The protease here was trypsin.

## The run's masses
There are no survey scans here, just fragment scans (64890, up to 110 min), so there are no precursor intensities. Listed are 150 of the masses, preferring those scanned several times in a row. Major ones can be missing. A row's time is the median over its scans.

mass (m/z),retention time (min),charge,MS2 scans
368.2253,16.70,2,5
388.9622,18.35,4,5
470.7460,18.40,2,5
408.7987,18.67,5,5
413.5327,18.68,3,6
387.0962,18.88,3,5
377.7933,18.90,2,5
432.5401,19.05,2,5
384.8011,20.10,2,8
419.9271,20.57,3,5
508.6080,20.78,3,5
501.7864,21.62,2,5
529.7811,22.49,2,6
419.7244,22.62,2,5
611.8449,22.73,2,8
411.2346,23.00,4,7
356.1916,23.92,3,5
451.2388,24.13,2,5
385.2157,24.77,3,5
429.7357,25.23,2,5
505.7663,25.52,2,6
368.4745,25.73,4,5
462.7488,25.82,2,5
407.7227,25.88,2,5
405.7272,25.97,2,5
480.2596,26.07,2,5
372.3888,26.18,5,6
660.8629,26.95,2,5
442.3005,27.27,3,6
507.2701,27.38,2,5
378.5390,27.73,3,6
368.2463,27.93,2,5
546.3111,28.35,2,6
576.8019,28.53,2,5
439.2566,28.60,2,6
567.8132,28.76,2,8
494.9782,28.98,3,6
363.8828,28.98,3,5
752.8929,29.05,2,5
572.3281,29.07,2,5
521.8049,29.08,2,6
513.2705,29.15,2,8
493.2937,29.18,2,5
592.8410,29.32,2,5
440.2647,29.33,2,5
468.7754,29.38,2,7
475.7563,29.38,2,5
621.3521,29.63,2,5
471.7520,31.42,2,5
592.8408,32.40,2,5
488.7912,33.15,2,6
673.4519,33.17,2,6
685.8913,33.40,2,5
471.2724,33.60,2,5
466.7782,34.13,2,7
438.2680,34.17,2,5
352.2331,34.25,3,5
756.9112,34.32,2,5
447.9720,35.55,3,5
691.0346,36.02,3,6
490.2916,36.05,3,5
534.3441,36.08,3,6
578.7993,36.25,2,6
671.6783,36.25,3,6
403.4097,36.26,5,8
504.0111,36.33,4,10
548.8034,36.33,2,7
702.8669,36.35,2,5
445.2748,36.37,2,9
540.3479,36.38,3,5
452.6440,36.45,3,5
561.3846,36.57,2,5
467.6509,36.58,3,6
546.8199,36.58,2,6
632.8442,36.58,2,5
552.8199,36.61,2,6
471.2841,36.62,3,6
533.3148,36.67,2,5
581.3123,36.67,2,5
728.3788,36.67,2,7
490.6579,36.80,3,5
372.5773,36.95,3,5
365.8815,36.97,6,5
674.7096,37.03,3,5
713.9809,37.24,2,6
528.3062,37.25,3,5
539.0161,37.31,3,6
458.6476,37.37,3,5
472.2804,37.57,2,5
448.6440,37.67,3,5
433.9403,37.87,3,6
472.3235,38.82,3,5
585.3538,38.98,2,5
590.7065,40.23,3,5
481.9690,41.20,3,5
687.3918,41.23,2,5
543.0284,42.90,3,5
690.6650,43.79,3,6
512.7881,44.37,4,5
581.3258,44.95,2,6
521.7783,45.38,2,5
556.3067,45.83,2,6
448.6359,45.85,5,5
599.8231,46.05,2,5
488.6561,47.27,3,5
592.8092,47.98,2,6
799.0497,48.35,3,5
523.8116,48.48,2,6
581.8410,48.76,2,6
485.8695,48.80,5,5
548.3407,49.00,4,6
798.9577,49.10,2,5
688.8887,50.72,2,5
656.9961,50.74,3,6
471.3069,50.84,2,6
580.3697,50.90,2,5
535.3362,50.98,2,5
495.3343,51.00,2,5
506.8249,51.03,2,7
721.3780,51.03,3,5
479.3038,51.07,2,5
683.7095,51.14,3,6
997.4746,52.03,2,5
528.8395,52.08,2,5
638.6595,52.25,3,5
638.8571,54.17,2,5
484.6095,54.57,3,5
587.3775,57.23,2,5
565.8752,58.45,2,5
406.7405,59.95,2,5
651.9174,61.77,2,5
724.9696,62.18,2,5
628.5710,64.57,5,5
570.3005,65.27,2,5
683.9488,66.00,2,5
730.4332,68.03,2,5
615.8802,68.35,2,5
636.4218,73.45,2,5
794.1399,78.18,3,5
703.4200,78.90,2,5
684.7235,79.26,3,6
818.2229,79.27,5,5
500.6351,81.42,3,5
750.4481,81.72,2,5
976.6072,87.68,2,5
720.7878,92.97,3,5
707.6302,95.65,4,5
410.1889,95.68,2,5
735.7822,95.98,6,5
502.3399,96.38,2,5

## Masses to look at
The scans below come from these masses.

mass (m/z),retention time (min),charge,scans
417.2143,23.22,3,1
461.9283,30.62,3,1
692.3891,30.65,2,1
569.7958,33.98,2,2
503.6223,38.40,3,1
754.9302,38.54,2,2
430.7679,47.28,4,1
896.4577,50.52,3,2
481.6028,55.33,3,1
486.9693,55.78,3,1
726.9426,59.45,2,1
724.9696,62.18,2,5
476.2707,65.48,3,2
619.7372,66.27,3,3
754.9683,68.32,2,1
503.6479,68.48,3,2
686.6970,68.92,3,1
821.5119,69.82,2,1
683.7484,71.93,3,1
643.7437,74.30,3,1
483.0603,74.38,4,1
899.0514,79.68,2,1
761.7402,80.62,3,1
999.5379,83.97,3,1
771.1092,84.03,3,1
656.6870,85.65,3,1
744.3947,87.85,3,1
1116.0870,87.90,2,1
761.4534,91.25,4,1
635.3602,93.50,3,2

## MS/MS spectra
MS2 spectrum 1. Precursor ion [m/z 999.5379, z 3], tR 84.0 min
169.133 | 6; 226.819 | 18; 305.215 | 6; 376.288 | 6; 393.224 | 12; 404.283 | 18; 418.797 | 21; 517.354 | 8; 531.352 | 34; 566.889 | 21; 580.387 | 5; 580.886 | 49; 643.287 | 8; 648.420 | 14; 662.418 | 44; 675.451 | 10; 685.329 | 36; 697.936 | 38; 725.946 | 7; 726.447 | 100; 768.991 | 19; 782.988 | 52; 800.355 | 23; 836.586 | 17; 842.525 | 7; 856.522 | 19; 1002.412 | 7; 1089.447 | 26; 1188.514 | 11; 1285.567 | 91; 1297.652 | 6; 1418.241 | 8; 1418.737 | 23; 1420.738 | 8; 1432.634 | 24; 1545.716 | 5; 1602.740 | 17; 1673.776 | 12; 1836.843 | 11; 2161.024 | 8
Possible sequences:
  (tmtpro)-VK(tmtpro)PQVYAGLFPVSSDDYEAFR 99%
Annotation: 393.224 y3; 685.329 y5; 800.355 y6; 1002.412 y8; 1089.447 y9; 1188.514 y10; 1285.567 y11; 643.287 y11^2+; 1432.634 y12; 1545.716 y13; 1602.740 y14; 1673.776 y15; 1836.843 y16; 2161.024 y19; 404.283 b1; 836.586 b2; 418.797 b2^2+; 531.352 b4^2+; 580.886 b5^2+; 662.418 b6^2+; 697.936 b7^2+; 726.447 b8^2+; 782.988 b9^2+; 856.522 b10^2+; 376.288 a1; 305.215 tag ion

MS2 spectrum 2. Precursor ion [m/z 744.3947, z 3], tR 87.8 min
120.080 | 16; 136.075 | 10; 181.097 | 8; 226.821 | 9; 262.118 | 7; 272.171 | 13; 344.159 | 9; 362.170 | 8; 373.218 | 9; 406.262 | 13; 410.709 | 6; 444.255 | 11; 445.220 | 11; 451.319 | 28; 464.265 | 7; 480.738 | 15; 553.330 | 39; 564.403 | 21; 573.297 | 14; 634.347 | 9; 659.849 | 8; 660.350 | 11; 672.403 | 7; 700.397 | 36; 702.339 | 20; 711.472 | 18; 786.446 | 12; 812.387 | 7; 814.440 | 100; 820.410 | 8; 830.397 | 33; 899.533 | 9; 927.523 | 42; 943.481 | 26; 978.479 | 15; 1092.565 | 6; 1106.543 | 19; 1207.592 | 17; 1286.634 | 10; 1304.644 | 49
Possible sequences:
  (tmtpro)-TFFNLPTYLQEEATPR 99%
Annotation: 272.171 y2; 373.218 y3; 444.255 y4; 573.297 y5; 702.339 y6; 830.397 y7; 943.481 y8; 1106.543 y9; 1207.592 y10; 1304.644 y11; 406.262 b1; 553.330 b2; 700.397 b3; 814.440 b4; 927.523 b5; 812.387 y7-H2O; 1286.634 y11-H2O; 672.403 a3; 786.446 a4; 899.533 a5; 262.118 internal-FN; 344.159 internal-PTY-H2O; 362.170 internal-PTY; 120.080 imm. F; 136.075 imm. Y
Apparently also in the isolation window: (tmtpro)-NSQGESALNLSLFLK(tmtpro), 3+, precursor 743.76. Ions: 451.319 y1; 564.403 y2; 634.347 b3; 711.472 y3; 820.410 b5; 978.479 b7

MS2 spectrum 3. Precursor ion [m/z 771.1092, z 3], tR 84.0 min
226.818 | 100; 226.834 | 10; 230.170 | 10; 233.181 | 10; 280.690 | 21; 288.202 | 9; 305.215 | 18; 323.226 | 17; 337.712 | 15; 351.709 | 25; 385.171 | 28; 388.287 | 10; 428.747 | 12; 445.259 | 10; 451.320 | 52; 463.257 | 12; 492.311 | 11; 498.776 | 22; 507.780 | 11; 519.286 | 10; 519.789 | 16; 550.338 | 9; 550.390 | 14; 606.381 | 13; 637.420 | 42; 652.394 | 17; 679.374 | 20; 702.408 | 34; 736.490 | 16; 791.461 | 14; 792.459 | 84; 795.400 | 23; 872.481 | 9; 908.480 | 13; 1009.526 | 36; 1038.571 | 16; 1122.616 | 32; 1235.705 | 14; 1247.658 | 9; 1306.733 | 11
Possible sequences:
  (tmtpro)-SWTLPTADALNTVSVK(tmtpro) 90%
Annotation: 451.320 y1; 550.390 y2; 637.420 y3; 736.490 y4; 679.374 b3; 792.459 b4; 1247.658 b9; 385.171 internal-PTAD; 305.215 tag ion

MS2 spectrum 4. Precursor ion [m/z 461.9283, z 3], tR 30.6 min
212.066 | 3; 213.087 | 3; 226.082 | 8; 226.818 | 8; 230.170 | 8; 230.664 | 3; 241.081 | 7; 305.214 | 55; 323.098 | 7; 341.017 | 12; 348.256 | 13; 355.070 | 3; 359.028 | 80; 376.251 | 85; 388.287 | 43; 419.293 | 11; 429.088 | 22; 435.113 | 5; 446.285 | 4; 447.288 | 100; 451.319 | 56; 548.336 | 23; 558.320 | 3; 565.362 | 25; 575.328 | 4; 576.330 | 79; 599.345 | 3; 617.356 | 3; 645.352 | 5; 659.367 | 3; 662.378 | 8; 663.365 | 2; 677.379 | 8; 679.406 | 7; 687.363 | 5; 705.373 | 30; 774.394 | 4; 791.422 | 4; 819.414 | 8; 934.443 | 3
Possible sequences:
  (tmtpro)-AAEENNK(tmtpro) 99%
Annotation: 451.319 y1; 565.362 y2; 679.406 y3; 376.251 b1; 447.288 b2; 576.330 b3; 705.373 b4; 819.414 b5; 662.378 y3-NH3; 791.422 y4-NH3; 558.320 b3-H2O; 687.363 b4-H2O; 348.256 a1; 419.293 a2; 548.336 a3; 677.379 a4; 305.214 tag ion

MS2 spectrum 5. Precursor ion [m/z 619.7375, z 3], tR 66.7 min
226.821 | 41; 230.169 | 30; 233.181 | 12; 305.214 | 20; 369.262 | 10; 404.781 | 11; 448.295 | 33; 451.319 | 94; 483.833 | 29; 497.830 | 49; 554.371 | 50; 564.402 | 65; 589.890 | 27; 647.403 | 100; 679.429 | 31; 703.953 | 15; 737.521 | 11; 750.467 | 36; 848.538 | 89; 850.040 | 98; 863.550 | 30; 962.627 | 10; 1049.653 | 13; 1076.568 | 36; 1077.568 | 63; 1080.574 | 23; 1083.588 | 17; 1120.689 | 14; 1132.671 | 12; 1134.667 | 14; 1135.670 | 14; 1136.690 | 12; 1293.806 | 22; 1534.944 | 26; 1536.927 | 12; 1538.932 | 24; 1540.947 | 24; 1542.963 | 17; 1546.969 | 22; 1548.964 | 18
Possible sequences:
  (tmtpro)-K(tmtpro)ASVLADIK(tmtpro) 99%
Annotation: 451.319 y1; 564.402 y2; 679.429 y3; 750.467 y4; 863.550 y5; 962.627 y6; 1049.653 y7; 1120.689 y8; 737.521 b1; 369.262 b1^2+; 404.781 b2^2+; 448.295 b3^2+; 497.830 b4^2+; 554.371 b5^2+; 589.890 b6^2+; 1293.806 b7; 647.403 b7^2+; 305.214 tag ion

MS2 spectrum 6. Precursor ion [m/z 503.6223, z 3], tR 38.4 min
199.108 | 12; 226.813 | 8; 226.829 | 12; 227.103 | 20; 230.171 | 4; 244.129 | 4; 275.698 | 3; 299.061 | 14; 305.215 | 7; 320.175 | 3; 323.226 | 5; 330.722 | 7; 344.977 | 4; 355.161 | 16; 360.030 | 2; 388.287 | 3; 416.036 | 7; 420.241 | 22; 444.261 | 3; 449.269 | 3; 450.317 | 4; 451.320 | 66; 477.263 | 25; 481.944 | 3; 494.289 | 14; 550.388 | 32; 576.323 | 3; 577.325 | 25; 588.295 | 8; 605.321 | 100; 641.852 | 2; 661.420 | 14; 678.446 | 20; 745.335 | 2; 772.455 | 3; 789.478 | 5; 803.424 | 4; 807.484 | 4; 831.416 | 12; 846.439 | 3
Possible sequences:
  (tmtpro)-N(deam)GQPEQVK(tmtpro) 99%
Annotation: 451.320 y1; 550.388 y2; 275.698 y2^2+; 678.446 y3; 807.484 y4; 420.241 b1; 477.263 b2; 605.321 b3; 831.416 b5; 661.420 y3-NH3; 789.478 y4-H2O; 444.261 y5-NH3^2+; 588.295 b3-NH3; 449.269 a2; 577.325 a3; 803.424 a5; 199.108 internal-PE-CO; 227.103 internal-PE; 355.161 internal-QPE; 305.215 tag ion

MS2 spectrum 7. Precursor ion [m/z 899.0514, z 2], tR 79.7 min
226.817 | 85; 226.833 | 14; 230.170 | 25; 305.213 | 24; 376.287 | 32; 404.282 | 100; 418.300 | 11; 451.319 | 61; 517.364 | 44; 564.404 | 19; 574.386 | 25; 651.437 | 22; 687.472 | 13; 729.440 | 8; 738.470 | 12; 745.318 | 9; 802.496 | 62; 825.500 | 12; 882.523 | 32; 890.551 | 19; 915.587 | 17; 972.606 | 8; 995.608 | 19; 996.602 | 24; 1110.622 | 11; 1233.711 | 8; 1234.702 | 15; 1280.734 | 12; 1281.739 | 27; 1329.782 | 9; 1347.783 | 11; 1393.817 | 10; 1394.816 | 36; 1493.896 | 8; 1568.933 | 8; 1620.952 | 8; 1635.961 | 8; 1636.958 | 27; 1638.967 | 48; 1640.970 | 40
Possible sequences:
  (tmtpro)-VIGLDIGSSSIK(tmtpro) 99%
Annotation: 451.319 y1; 564.404 y2; 651.437 y3; 738.470 y4; 825.500 y5; 882.523 y6; 995.608 y7; 1110.622 y8; 1280.734 y10; 1393.817 y11; 404.282 b1; 517.364 b2; 574.386 b3; 687.472 b4; 802.496 b5; 915.587 b6; 972.606 b7; 1233.711 b10; 376.287 a1; 890.551 precursor-NH3^2+; 305.213 tag ion

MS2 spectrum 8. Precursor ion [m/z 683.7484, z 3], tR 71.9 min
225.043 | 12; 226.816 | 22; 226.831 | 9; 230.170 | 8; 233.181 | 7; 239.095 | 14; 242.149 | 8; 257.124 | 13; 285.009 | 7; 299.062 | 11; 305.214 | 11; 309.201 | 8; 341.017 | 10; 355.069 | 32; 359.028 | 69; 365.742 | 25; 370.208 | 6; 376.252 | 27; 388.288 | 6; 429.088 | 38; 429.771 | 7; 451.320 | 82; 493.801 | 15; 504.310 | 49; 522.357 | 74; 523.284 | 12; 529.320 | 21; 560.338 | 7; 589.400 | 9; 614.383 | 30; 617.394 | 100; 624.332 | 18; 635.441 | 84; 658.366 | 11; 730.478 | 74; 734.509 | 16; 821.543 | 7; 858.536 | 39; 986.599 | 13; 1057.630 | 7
Possible sequences:
  (tmtpro)-AQIIQQAGNSVLAK(tmtpro) 99%
Annotation: 451.320 y1; 522.357 y2; 635.441 y3; 734.509 y4; 821.543 y5; 376.252 b1; 504.310 b2; 617.394 b3; 730.478 b4; 858.536 b5; 986.599 b6; 1057.630 b7; 589.400 a3; 242.149 internal-QI; 257.124 internal-QQ; 370.208 internal-IQQ; 305.214 tag ion

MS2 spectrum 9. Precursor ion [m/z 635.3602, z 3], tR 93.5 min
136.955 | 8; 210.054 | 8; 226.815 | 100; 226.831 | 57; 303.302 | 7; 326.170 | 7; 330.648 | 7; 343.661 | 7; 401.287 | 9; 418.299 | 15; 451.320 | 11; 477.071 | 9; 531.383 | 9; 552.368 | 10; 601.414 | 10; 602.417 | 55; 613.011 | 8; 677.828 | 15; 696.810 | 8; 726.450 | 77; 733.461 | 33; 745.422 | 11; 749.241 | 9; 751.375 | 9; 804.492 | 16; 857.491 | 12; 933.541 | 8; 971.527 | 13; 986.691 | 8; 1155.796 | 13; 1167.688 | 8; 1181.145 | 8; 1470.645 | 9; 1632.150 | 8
Possible sequences:
  (tmtpro)-LIAMAENMPIDILR 99%
Annotation: 401.287 y3; 726.450 y6; 857.491 y7; 971.527 y8; 418.299 b1; 531.383 b2; 602.417 b3; 733.461 b4; 804.492 b5; 933.541 b6; 326.170 internal-PID

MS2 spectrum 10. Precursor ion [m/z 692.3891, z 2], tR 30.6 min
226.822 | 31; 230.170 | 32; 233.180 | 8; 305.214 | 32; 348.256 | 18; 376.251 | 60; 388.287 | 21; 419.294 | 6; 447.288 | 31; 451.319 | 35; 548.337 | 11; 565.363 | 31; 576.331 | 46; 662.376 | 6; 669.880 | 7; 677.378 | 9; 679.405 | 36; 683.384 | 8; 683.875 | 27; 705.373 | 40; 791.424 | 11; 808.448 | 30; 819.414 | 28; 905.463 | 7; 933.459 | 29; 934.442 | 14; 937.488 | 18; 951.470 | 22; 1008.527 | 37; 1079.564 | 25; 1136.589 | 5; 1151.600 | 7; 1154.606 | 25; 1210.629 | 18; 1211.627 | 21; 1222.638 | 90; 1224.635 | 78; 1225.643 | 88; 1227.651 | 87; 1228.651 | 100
Same neutral mass as scan 4, at another charge and at about the same time. The peaks in common include scan 4's b1, b2, b3, b4, b5, y1, y2 and y3.
Possible sequences:
  (tmtpro)-AAEENNK(tmtpro) 99%
Annotation: 451.319 y1; 565.363 y2; 679.405 y3; 808.448 y4; 937.488 y5; 1008.527 y6; 376.251 b1; 447.288 b2; 576.331 b3; 705.373 b4; 819.414 b5; 933.459 b6; 662.376 y3-NH3; 791.424 y4-NH3; 348.256 a1; 419.294 a2; 548.337 a3; 677.378 a4; 905.463 a6; 683.384 precursor-H2O^2+; 683.875 precursor-NH3^2+; 305.214 tag ion

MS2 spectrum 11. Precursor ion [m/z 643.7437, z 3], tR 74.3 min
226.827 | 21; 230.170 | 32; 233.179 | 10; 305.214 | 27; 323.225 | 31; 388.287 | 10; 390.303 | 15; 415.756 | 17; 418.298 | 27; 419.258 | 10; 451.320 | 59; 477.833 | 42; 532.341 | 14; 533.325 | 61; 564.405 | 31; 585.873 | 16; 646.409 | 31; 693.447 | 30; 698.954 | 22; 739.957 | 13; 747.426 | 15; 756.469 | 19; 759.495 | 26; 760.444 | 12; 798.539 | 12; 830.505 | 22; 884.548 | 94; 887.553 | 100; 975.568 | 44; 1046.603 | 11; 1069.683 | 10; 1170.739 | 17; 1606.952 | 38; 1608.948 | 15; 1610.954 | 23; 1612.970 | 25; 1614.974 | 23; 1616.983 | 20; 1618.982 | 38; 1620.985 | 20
Possible sequences:
  (tmtpro)-LDLLTDAK(tmtpro)K(tmtpro) 99%
Annotation: 451.320 y1; 477.833 y3^2+; 1069.683 y4; 1170.739 y5; 585.873 y5^2+; 698.954 y7^2+; 756.469 y8^2+; 418.298 b1; 533.325 b2; 646.409 b3; 759.495 b4; 975.568 b6; 1046.603 b7; 739.957 b8^2+; 390.303 a1; 305.214 tag ion

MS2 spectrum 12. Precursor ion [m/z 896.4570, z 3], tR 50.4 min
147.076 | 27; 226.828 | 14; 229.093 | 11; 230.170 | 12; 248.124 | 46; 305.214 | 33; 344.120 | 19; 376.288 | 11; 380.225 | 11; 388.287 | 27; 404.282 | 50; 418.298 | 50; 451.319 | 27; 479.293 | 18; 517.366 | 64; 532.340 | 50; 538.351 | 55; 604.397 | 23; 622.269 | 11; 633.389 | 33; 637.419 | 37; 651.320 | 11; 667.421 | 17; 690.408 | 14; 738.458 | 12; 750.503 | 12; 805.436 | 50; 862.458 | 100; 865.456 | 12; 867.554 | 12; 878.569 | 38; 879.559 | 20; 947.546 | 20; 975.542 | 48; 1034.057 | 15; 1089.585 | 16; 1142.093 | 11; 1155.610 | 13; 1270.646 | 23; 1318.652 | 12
Possible sequences:
  (tmtpro)-VQTGDGINNDVDTK(tmtpro)TDGTTQ 99%
Annotation: 147.076 y1; 248.124 y2; 622.269 y6; 1155.610 y8; 1270.646 y9; 404.282 b1; 532.340 b2; 633.389 b3; 690.408 b4; 805.436 b5; 862.458 b6; 975.542 b7; 1089.585 b8; 1318.652 b10; 376.288 a1; 947.546 a7; 229.093 internal-NN; 344.120 internal-NND; 305.214 tag ion

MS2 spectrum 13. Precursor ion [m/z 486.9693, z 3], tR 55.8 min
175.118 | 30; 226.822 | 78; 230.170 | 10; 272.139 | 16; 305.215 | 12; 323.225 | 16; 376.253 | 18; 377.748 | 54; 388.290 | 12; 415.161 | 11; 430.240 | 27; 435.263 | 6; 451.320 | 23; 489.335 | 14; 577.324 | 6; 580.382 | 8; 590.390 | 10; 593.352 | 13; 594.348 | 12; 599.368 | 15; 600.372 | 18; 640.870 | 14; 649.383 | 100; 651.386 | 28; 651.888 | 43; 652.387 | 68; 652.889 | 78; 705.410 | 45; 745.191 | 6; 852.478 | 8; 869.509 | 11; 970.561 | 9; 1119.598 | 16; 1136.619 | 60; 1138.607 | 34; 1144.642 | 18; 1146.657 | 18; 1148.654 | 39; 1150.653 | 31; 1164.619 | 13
Possible sequences:
  (tmtpro)-ALTDFK(tmtpro)R 99%
Annotation: 175.118 y1; 377.748 y3^2+; 869.509 y4; 435.263 y4^2+; 970.561 y5; 376.253 b1; 489.335 b2; 590.390 b3; 705.410 b4; 852.478 b5; 305.215 tag ion

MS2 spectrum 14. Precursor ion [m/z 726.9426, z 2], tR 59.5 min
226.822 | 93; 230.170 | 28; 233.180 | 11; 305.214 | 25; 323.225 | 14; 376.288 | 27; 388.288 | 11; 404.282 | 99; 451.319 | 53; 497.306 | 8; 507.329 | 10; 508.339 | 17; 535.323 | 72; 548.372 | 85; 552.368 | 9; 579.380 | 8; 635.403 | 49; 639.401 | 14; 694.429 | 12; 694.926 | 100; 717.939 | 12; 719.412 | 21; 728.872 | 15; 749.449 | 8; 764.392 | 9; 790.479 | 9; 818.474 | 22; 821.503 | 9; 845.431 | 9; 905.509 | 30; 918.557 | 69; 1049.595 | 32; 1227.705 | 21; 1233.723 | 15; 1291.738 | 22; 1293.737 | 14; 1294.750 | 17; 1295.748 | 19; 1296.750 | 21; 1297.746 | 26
Possible sequences:
  (tmtpro)-VMPSVSPK(tmtpro) 99%
Annotation: 451.319 y1; 548.372 y2; 635.403 y3; 821.503 y5; 918.557 y6; 1049.595 y7; 404.282 b1; 535.323 b2; 719.412 b4; 818.474 b5; 905.509 b6; 376.288 a1; 507.329 a2; 790.479 a5; 717.939 precursor-H2O^2+; 305.214 tag ion

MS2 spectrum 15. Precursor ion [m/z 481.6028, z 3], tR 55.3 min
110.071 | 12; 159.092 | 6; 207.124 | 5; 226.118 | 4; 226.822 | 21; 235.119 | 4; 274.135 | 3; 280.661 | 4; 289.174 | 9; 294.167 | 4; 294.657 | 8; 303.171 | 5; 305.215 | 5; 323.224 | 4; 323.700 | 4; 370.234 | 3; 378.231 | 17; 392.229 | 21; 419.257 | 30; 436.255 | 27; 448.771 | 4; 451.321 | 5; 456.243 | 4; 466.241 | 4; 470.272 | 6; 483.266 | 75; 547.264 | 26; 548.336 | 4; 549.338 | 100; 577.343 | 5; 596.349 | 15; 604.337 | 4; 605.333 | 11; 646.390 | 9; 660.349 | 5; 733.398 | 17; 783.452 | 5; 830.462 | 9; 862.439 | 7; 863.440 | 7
Possible sequences:
  (tmtpro)-MLPHIPQM(ox)R 99%
Annotation: 547.264 y4; 274.135 y4^2+; 660.349 y5; 436.255 b1; 549.338 b2; 646.390 b3; 783.452 b4; 392.229 b4^2+; 448.771 b5^2+; 483.266 y4-CH4SO; 596.349 y5-CH4SO; 830.462 y7-CH4SO; 207.124 internal-PH-CO; 226.118 internal-PQ; 235.119 internal-PH; 110.071 imm. H; 305.215 tag ion

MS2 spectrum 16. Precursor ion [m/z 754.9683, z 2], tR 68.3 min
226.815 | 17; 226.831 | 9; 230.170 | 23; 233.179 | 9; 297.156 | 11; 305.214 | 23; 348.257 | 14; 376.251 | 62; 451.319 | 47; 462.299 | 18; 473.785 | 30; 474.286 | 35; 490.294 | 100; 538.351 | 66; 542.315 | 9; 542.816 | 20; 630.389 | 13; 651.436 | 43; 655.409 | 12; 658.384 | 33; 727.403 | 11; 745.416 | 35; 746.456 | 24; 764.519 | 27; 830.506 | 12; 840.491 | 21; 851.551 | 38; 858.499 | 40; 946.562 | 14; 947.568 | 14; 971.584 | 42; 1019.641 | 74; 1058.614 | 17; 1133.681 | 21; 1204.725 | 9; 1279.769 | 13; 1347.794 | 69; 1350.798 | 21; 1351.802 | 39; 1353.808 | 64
Possible sequences:
  (tmtpro)-ANPASLLSK(tmtpro) 99%
Annotation: 451.319 y1; 538.351 y2; 651.436 y3; 764.519 y4; 851.551 y5; 1019.641 y7; 1133.681 y8; 376.251 b1; 490.294 b2; 658.384 b4; 745.416 b5; 858.499 b6; 971.584 b7; 1058.614 b8; 727.403 b5-H2O; 840.491 b6-H2O; 348.257 a1; 462.299 a2; 630.389 a4; 830.506 a6; 746.456 precursor-NH3^2+; 305.214 tag ion

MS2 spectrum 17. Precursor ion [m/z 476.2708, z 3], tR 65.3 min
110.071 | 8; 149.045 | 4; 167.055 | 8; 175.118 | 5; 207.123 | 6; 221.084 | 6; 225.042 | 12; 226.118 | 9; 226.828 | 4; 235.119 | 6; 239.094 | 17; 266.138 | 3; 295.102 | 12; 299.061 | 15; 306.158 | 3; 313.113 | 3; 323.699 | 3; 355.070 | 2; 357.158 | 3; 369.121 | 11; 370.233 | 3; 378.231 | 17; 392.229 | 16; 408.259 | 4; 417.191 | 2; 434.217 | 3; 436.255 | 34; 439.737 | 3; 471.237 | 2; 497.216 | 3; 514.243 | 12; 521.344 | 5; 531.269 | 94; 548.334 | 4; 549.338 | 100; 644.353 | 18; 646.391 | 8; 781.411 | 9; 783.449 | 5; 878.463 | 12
Compared with scan 15, this peptide measures about 16.00 Da lighter. Recurring here: that scan's b1, b2, b3, b4 and b4^2+. Moved by the same mass, divided by the ion's charge: scan 15's y4 to 531.269, y4^2+ to 266.138, y5 to 644.353.
Possible sequences:
  (tmtpro)-MLPHIPQMR 99%
Annotation: 175.118 y1; 306.158 y2; 434.217 y3; 531.269 y4; 266.138 y4^2+; 644.353 y5; 781.411 y6; 878.463 y7; 439.737 y7^2+; 436.255 b1; 549.338 b2; 646.391 b3; 783.449 b4; 392.229 b4^2+; 417.191 y3-NH3; 514.243 y4-NH3; 408.259 a1; 521.344 a2; 207.123 internal-PH-CO; 226.118 internal-PQ; 235.119 internal-PH; 357.158 internal-PQM; 110.071 imm. H

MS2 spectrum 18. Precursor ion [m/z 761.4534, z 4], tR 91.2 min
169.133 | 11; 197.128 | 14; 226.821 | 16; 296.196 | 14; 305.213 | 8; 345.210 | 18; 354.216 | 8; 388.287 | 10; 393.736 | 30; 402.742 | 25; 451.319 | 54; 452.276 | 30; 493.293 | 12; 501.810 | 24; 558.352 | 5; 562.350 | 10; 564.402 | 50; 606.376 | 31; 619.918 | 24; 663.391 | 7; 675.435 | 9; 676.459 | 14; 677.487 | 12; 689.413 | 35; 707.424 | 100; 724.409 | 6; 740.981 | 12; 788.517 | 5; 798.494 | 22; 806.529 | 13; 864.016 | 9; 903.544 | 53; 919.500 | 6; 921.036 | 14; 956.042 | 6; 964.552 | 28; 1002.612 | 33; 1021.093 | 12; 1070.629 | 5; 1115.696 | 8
Possible sequences:
  (tmtpro)-STLTPVVISNMDEIK(tmtpro)ELIK(tmtpro) 99%
Annotation: 451.319 y1; 564.402 y2; 677.487 y3; 806.529 y4; 619.918 y5^2+; 676.459 y6^2+; 740.981 y7^2+; 798.494 y8^2+; 864.016 y9^2+; 921.036 y10^2+; 964.552 y11^2+; 1021.093 y12^2+; 1070.629 y13^2+; 493.293 b2; 606.376 b3; 707.424 b4; 903.544 b6; 1002.612 b7; 1115.696 b8; 788.517 y4-H2O; 956.042 y11-NH3^2+; 689.413 b4-H2O; 169.133 internal-PV-CO; 197.128 internal-PV; 296.196 internal-PVV; 562.350 internal-K(tmtpro)E; 675.435 internal-EIK(tmtpro); 305.213 tag ion

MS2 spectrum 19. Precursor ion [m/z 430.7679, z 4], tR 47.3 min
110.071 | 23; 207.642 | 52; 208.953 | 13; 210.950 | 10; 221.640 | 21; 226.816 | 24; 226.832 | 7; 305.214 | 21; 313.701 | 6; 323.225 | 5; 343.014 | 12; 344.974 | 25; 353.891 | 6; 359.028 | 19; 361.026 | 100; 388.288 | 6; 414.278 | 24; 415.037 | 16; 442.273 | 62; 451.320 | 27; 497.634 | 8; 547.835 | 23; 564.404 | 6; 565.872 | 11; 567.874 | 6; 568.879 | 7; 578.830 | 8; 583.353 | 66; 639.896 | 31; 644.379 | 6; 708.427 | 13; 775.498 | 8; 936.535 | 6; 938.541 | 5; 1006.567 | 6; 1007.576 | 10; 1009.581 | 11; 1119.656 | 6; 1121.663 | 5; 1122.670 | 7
Possible sequences:
  (tmtpro)-HLAYRPNLK(tmtpro) 99%
Annotation: 451.320 y1; 564.404 y2; 775.498 y4; 547.835 y6^2+; 583.353 y7^2+; 639.896 y8^2+; 442.273 b1; 221.640 b1^2+; 313.701 b3^2+; 578.830 b7^2+; 414.278 a1; 110.071 imm. H; 305.214 tag ion

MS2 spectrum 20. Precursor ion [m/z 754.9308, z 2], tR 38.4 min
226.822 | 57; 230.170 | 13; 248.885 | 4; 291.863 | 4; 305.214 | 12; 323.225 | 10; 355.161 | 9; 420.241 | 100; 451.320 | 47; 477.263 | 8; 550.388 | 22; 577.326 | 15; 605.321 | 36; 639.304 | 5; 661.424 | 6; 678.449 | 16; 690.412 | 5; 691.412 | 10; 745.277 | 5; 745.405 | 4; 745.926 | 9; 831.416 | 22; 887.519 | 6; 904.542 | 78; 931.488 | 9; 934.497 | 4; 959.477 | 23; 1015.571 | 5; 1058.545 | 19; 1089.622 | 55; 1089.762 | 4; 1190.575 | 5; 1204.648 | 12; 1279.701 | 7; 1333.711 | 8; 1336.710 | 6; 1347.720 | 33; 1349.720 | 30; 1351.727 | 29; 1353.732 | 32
The same neutral mass as scan 6, in a different charge state and at about the same time. Shared peaks include scan 6's b1, b2, b3, b5, y1, y2 and y3.
Possible sequences:
  (tmtpro)-N(deam)GQPEQVK(tmtpro) 99%
Annotation: 451.320 y1; 550.388 y2; 678.449 y3; 904.542 y5; 1089.622 y7; 420.241 b1; 477.263 b2; 605.321 b3; 831.416 b5; 959.477 b6; 1058.545 b7; 661.424 y3-NH3; 887.519 y5-NH3; 1015.571 y6-NH3; 577.326 a3; 745.926 precursor-H2O^2+; 355.161 internal-QPE; 305.214 tag ion

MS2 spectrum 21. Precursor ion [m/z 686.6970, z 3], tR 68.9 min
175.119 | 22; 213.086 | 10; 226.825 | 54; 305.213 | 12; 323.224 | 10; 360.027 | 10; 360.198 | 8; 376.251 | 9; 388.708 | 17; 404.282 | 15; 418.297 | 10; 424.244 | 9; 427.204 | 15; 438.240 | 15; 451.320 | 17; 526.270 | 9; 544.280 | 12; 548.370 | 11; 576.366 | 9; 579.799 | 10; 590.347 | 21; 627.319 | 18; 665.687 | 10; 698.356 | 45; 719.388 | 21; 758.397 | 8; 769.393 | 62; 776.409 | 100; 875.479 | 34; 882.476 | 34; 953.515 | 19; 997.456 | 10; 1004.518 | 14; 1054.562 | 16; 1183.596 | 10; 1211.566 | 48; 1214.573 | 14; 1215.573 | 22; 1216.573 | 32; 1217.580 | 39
Possible sequences:
  (tmtpro)-VGEEGVETALAATVHDR 99%
Annotation: 175.119 y1; 427.204 y3; 526.270 y4; 627.319 y5; 698.356 y6; 769.393 y7; 882.476 y8; 953.515 y9; 1054.562 y10; 1183.596 y11; 404.282 b1; 590.347 b3; 719.388 b4; 776.409 b5; 875.479 b6; 1004.518 b7; 758.397 b5-H2O; 305.213 tag ion

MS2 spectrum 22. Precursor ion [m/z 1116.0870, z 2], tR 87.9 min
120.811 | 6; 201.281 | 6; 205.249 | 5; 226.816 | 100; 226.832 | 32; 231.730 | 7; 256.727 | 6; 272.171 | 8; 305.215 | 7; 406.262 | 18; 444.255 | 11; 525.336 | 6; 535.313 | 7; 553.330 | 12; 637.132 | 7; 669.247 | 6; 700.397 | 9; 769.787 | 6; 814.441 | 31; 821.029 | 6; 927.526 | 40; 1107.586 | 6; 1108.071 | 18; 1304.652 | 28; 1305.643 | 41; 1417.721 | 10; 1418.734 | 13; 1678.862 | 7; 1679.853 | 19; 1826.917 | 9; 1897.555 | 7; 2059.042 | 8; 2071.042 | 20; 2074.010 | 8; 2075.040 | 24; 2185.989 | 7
The same neutral mass as scan 2, at another charge and at about the same time. The peaks in common include scan 2's b1, b2, b3, b4, b5, y2, y4 and y11.
Possible sequences:
  (tmtpro)-TFFNLPTYLQEEATPR 90%
Annotation: 272.171 y2; 444.255 y4; 1304.652 y11; 1417.721 y12; 406.262 b1; 553.330 b2; 700.397 b3; 814.441 b4; 927.526 b5; 525.336 a2; 305.215 tag ion; 1418.734 y12 isotope

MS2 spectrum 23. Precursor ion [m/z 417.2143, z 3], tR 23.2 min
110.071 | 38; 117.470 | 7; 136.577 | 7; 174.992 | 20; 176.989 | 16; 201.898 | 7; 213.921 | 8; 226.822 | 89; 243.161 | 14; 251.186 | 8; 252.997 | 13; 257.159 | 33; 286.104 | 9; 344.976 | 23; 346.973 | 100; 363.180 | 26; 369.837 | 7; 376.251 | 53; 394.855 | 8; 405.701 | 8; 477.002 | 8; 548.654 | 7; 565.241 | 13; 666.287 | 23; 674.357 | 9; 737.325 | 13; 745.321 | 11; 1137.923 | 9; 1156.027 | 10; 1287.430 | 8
Possible sequences:
  (tmtpro)-AHATSDMGR 99%
Annotation: 363.180 y3; 565.241 y5; 666.287 y6; 737.325 y7; 376.251 b1; 257.159 b2^2+; 110.071 imm. H

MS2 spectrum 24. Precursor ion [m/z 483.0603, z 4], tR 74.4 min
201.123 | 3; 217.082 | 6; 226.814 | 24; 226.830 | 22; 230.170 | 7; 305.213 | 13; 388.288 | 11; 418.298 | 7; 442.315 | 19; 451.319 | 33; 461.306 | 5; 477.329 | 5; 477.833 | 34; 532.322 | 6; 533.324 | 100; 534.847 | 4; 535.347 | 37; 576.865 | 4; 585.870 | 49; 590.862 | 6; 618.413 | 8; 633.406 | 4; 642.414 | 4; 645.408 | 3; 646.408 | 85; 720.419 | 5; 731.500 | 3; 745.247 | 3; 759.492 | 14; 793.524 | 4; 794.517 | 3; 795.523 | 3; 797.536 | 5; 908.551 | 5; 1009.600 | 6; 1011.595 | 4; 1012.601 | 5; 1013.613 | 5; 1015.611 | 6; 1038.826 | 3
Same neutral mass as scan 11, at another charge and at about the same time. The peaks in common include scan 11's b1, b2, b3, b4, y1, y3^2+ and y5^2+.
Possible sequences:
  (tmtpro)-LDLLTDAK(tmtpro)K(tmtpro) 99%
Annotation: 451.319 y1; 442.315 y2^2+; 477.833 y3^2+; 535.347 y4^2+; 585.870 y5^2+; 642.414 y6^2+; 418.298 b1; 533.324 b2; 646.408 b3; 759.492 b4; 576.865 y5-H2O^2+; 633.406 y6-H2O^2+; 618.413 a3; 731.500 a4; 217.082 internal-TD; 720.419 internal-TDAK(tmtpro); 305.213 tag ion

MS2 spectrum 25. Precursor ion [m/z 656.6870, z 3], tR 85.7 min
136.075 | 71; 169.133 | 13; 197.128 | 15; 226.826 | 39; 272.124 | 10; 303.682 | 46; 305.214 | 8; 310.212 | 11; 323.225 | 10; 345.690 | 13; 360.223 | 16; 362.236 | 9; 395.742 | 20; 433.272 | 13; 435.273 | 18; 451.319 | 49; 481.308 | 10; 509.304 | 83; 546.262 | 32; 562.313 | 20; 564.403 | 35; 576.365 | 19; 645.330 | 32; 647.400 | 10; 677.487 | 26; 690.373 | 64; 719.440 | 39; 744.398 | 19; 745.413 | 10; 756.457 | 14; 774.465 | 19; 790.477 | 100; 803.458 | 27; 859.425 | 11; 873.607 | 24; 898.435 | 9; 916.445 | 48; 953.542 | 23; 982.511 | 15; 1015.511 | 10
Possible sequences:
  (tmtpro)-GFPLAYVGDVVGT(-h2o)GSSR 35%
  (tmtpro)-GFPLAYVGDVVGTGS(-h2o)SR 25%
  (tmtpro)-GFPLAYVGDVVGTGSS(-h2o)R 25%
  anything else 15%
These differ only in where the modification sits.
Annotation (first sequence): 546.262 y6; 645.330 y7; 744.398 y8; 859.425 y9; 916.445 y10; 1015.511 y11; 362.236 b1; 509.304 b2; 719.440 b4; 790.477 b5; 953.542 b6; 898.435 y10-H2O; 481.308 a2; 272.124 internal-VGD; 136.075 imm. Y; 305.214 tag ion

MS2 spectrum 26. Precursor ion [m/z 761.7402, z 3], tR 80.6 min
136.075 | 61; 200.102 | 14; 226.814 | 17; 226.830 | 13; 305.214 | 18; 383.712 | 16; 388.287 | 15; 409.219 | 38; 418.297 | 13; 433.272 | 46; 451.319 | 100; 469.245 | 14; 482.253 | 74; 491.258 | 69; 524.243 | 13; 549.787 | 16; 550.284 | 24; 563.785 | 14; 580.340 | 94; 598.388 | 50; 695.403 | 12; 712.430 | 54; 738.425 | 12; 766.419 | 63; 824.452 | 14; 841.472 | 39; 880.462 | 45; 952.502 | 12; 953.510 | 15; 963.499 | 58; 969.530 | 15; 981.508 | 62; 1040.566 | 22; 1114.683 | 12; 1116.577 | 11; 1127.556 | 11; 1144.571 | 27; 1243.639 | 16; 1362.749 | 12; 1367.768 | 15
Possible sequences:
  (tmtpro)-QFWNTYVAQENFK(tmtpro) 99%
Annotation: 451.319 y1; 598.388 y2; 712.430 y3; 841.472 y4; 969.530 y5; 1040.566 y6; 433.272 b1; 580.340 b2; 766.419 b3; 880.462 b4; 981.508 b5; 1144.571 b6; 1243.639 b7; 695.403 y3-NH3; 824.452 y4-NH3; 952.502 y5-NH3; 963.499 b5-H2O; 1127.556 b6-NH3; 738.425 a3; 953.510 a5; 1116.577 a6; 200.102 internal-AQ; 136.075 imm. Y; 305.214 tag ion

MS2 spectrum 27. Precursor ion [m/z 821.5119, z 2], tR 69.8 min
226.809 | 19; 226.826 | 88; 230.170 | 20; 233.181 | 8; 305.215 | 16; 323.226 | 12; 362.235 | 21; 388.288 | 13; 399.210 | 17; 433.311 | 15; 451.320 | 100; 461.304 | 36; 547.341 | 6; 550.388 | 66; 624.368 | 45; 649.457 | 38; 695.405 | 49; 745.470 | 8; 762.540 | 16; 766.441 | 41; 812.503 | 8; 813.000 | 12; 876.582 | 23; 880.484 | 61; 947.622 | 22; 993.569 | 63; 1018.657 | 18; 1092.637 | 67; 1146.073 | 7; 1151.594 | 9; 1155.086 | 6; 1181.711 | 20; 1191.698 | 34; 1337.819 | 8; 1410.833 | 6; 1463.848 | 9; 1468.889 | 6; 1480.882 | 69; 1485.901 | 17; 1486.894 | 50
Possible sequences:
  (tmtpro)-GVYAANLVVK(tmtpro) 99%
Annotation: 451.320 y1; 550.388 y2; 649.457 y3; 762.540 y4; 876.582 y5; 947.622 y6; 1018.657 y7; 1181.711 y8; 362.235 b1; 461.304 b2; 624.368 b3; 695.405 b4; 766.441 b5; 880.484 b6; 993.569 b7; 1092.637 b8; 1191.698 b9; 433.311 a2; 812.503 precursor-H2O^2+; 813.000 precursor-NH3^2+; 305.215 tag ion

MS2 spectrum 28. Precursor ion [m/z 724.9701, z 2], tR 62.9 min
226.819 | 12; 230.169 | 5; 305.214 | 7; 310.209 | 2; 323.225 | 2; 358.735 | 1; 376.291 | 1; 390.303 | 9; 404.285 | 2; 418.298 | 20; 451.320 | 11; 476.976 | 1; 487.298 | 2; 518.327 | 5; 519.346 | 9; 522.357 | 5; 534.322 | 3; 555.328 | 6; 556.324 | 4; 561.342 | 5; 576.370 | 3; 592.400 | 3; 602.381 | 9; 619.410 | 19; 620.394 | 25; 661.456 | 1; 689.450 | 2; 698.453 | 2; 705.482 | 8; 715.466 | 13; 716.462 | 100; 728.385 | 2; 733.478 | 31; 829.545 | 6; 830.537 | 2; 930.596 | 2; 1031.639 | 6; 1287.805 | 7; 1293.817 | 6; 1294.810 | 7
Possible sequences:
  (tmtpro)-ITTLPPAK(tmtpro) 99%
Annotation: 451.320 y1; 522.357 y2; 619.410 y3; 716.462 y4; 358.735 y4^2+; 829.545 y5; 930.596 y6; 1031.639 y7; 418.298 b1; 519.346 b2; 620.394 b3; 733.478 b4; 830.537 b5; 698.453 y4-H2O; 602.381 b3-H2O; 715.466 b4-H2O; 390.303 a1; 592.400 a3; 705.482 a4; 305.214 tag ion

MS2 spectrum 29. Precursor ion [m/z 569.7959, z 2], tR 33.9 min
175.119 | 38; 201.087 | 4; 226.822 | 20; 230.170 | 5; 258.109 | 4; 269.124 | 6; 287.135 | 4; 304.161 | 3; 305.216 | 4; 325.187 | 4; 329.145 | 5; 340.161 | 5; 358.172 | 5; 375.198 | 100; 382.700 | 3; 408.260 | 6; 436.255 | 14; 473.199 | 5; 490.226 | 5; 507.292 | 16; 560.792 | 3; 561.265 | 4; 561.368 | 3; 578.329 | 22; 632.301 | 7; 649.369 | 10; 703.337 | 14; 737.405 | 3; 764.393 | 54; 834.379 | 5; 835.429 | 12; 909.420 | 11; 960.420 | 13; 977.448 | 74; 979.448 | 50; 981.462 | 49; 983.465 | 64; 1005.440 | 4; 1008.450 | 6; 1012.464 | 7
Possible sequences:
  (tmtpro)-MAAADAER 99%
Annotation: 175.119 y1; 304.161 y2; 375.198 y3; 490.226 y4; 561.265 y5; 632.301 y6; 703.337 y7; 436.255 b1; 507.292 b2; 578.329 b3; 649.369 b4; 764.393 b5; 835.429 b6; 287.135 y2-NH3; 358.172 y3-NH3; 473.199 y4-NH3; 408.260 a1; 560.792 precursor-H2O^2+; 201.087 internal-AE; 258.109 internal-AAD; 329.145 internal-AAAD; 305.216 tag ion

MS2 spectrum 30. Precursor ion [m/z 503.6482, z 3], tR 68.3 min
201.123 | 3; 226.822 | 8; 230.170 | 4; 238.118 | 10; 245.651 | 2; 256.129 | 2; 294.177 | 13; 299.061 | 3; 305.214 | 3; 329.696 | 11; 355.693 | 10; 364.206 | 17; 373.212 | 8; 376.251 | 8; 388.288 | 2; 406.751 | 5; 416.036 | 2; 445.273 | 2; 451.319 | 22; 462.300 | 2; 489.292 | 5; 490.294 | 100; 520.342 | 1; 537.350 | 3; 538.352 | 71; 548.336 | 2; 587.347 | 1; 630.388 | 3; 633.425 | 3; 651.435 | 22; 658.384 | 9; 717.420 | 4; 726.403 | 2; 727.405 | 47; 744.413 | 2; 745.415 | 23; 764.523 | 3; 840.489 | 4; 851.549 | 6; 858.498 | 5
Same neutral mass as scan 16, in a different charge state and at about the same time. Shared peaks include that scan's b4, b5, b6, y1, y2, y3, y4 and y5.
Possible sequences:
  (tmtpro)-ANPASLLSK(tmtpro) 99%
Annotation: 451.319 y1; 538.352 y2; 651.435 y3; 764.523 y4; 851.549 y5; 376.251 b1; 490.294 b2; 587.347 b3; 658.384 b4; 745.415 b5; 858.498 b6; 520.342 y2-H2O; 633.425 y3-H2O; 727.405 b5-H2O; 840.489 b6-H2O; 462.300 a2; 630.388 a4; 717.420 a5; 201.123 internal-SL; 238.118 internal-PAS-H2O; 256.129 internal-PAS; 305.214 tag ion

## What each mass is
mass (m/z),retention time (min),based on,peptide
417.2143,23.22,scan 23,(tmtpro)-AHATSDMGR
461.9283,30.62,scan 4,(tmtpro)-AAEENNK(tmtpro)
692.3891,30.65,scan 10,(tmtpro)-AAEENNK(tmtpro)
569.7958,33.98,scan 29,(tmtpro)-MAAADAER
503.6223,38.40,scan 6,(tmtpro)-N(deam)GQPEQVK(tmtpro)
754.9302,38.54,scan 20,(tmtpro)-N(deam)GQPEQVK(tmtpro)
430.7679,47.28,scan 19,(tmtpro)-HLAYRPNLK(tmtpro)
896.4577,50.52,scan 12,(tmtpro)-VQTGDGINNDVDTK(tmtpro)TDGTTQ
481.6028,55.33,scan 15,(tmtpro)-MLPHIPQM(ox)R
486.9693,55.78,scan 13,(tmtpro)-ALTDFK(tmtpro)R
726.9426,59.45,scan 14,(tmtpro)-VMPSVSPK(tmtpro)
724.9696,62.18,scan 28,(tmtpro)-ITTLPPAK(tmtpro)
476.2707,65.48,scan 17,(tmtpro)-MLPHIPQMR
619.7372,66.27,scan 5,(tmtpro)-K(tmtpro)ASVLADIK(tmtpro)
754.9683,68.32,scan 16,(tmtpro)-ANPASLLSK(tmtpro)
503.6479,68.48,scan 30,(tmtpro)-ANPASLLSK(tmtpro)
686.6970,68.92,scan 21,(tmtpro)-VGEEGVETALAATVHDR
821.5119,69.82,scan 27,(tmtpro)-GVYAANLVVK(tmtpro)
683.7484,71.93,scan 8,(tmtpro)-AQIIQQAGNSVLAK(tmtpro)
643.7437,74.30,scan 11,(tmtpro)-LDLLTDAK(tmtpro)K(tmtpro)
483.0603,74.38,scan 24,(tmtpro)-LDLLTDAK(tmtpro)K(tmtpro)
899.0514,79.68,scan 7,(tmtpro)-VIGLDIGSSSIK(tmtpro)
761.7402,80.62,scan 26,(tmtpro)-QFWNTYVAQENFK(tmtpro)
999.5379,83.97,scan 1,(tmtpro)-VK(tmtpro)PQVYAGLFPVSSDDYEAFR
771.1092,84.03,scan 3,(tmtpro)-SWTLPTADALNTVSVK(tmtpro)
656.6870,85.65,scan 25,(tmtpro)-GFPLAYVGDVVGT(-h2o)GSSR (site uncertain)
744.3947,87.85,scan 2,(tmtpro)-TFFNLPTYLQEEATPR
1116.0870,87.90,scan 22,(tmtpro)-TFFNLPTYLQEEATPR
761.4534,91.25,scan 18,(tmtpro)-STLTPVVISNMDEIK(tmtpro)ELIK(tmtpro)
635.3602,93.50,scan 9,(tmtpro)-LIAMAENMPIDILR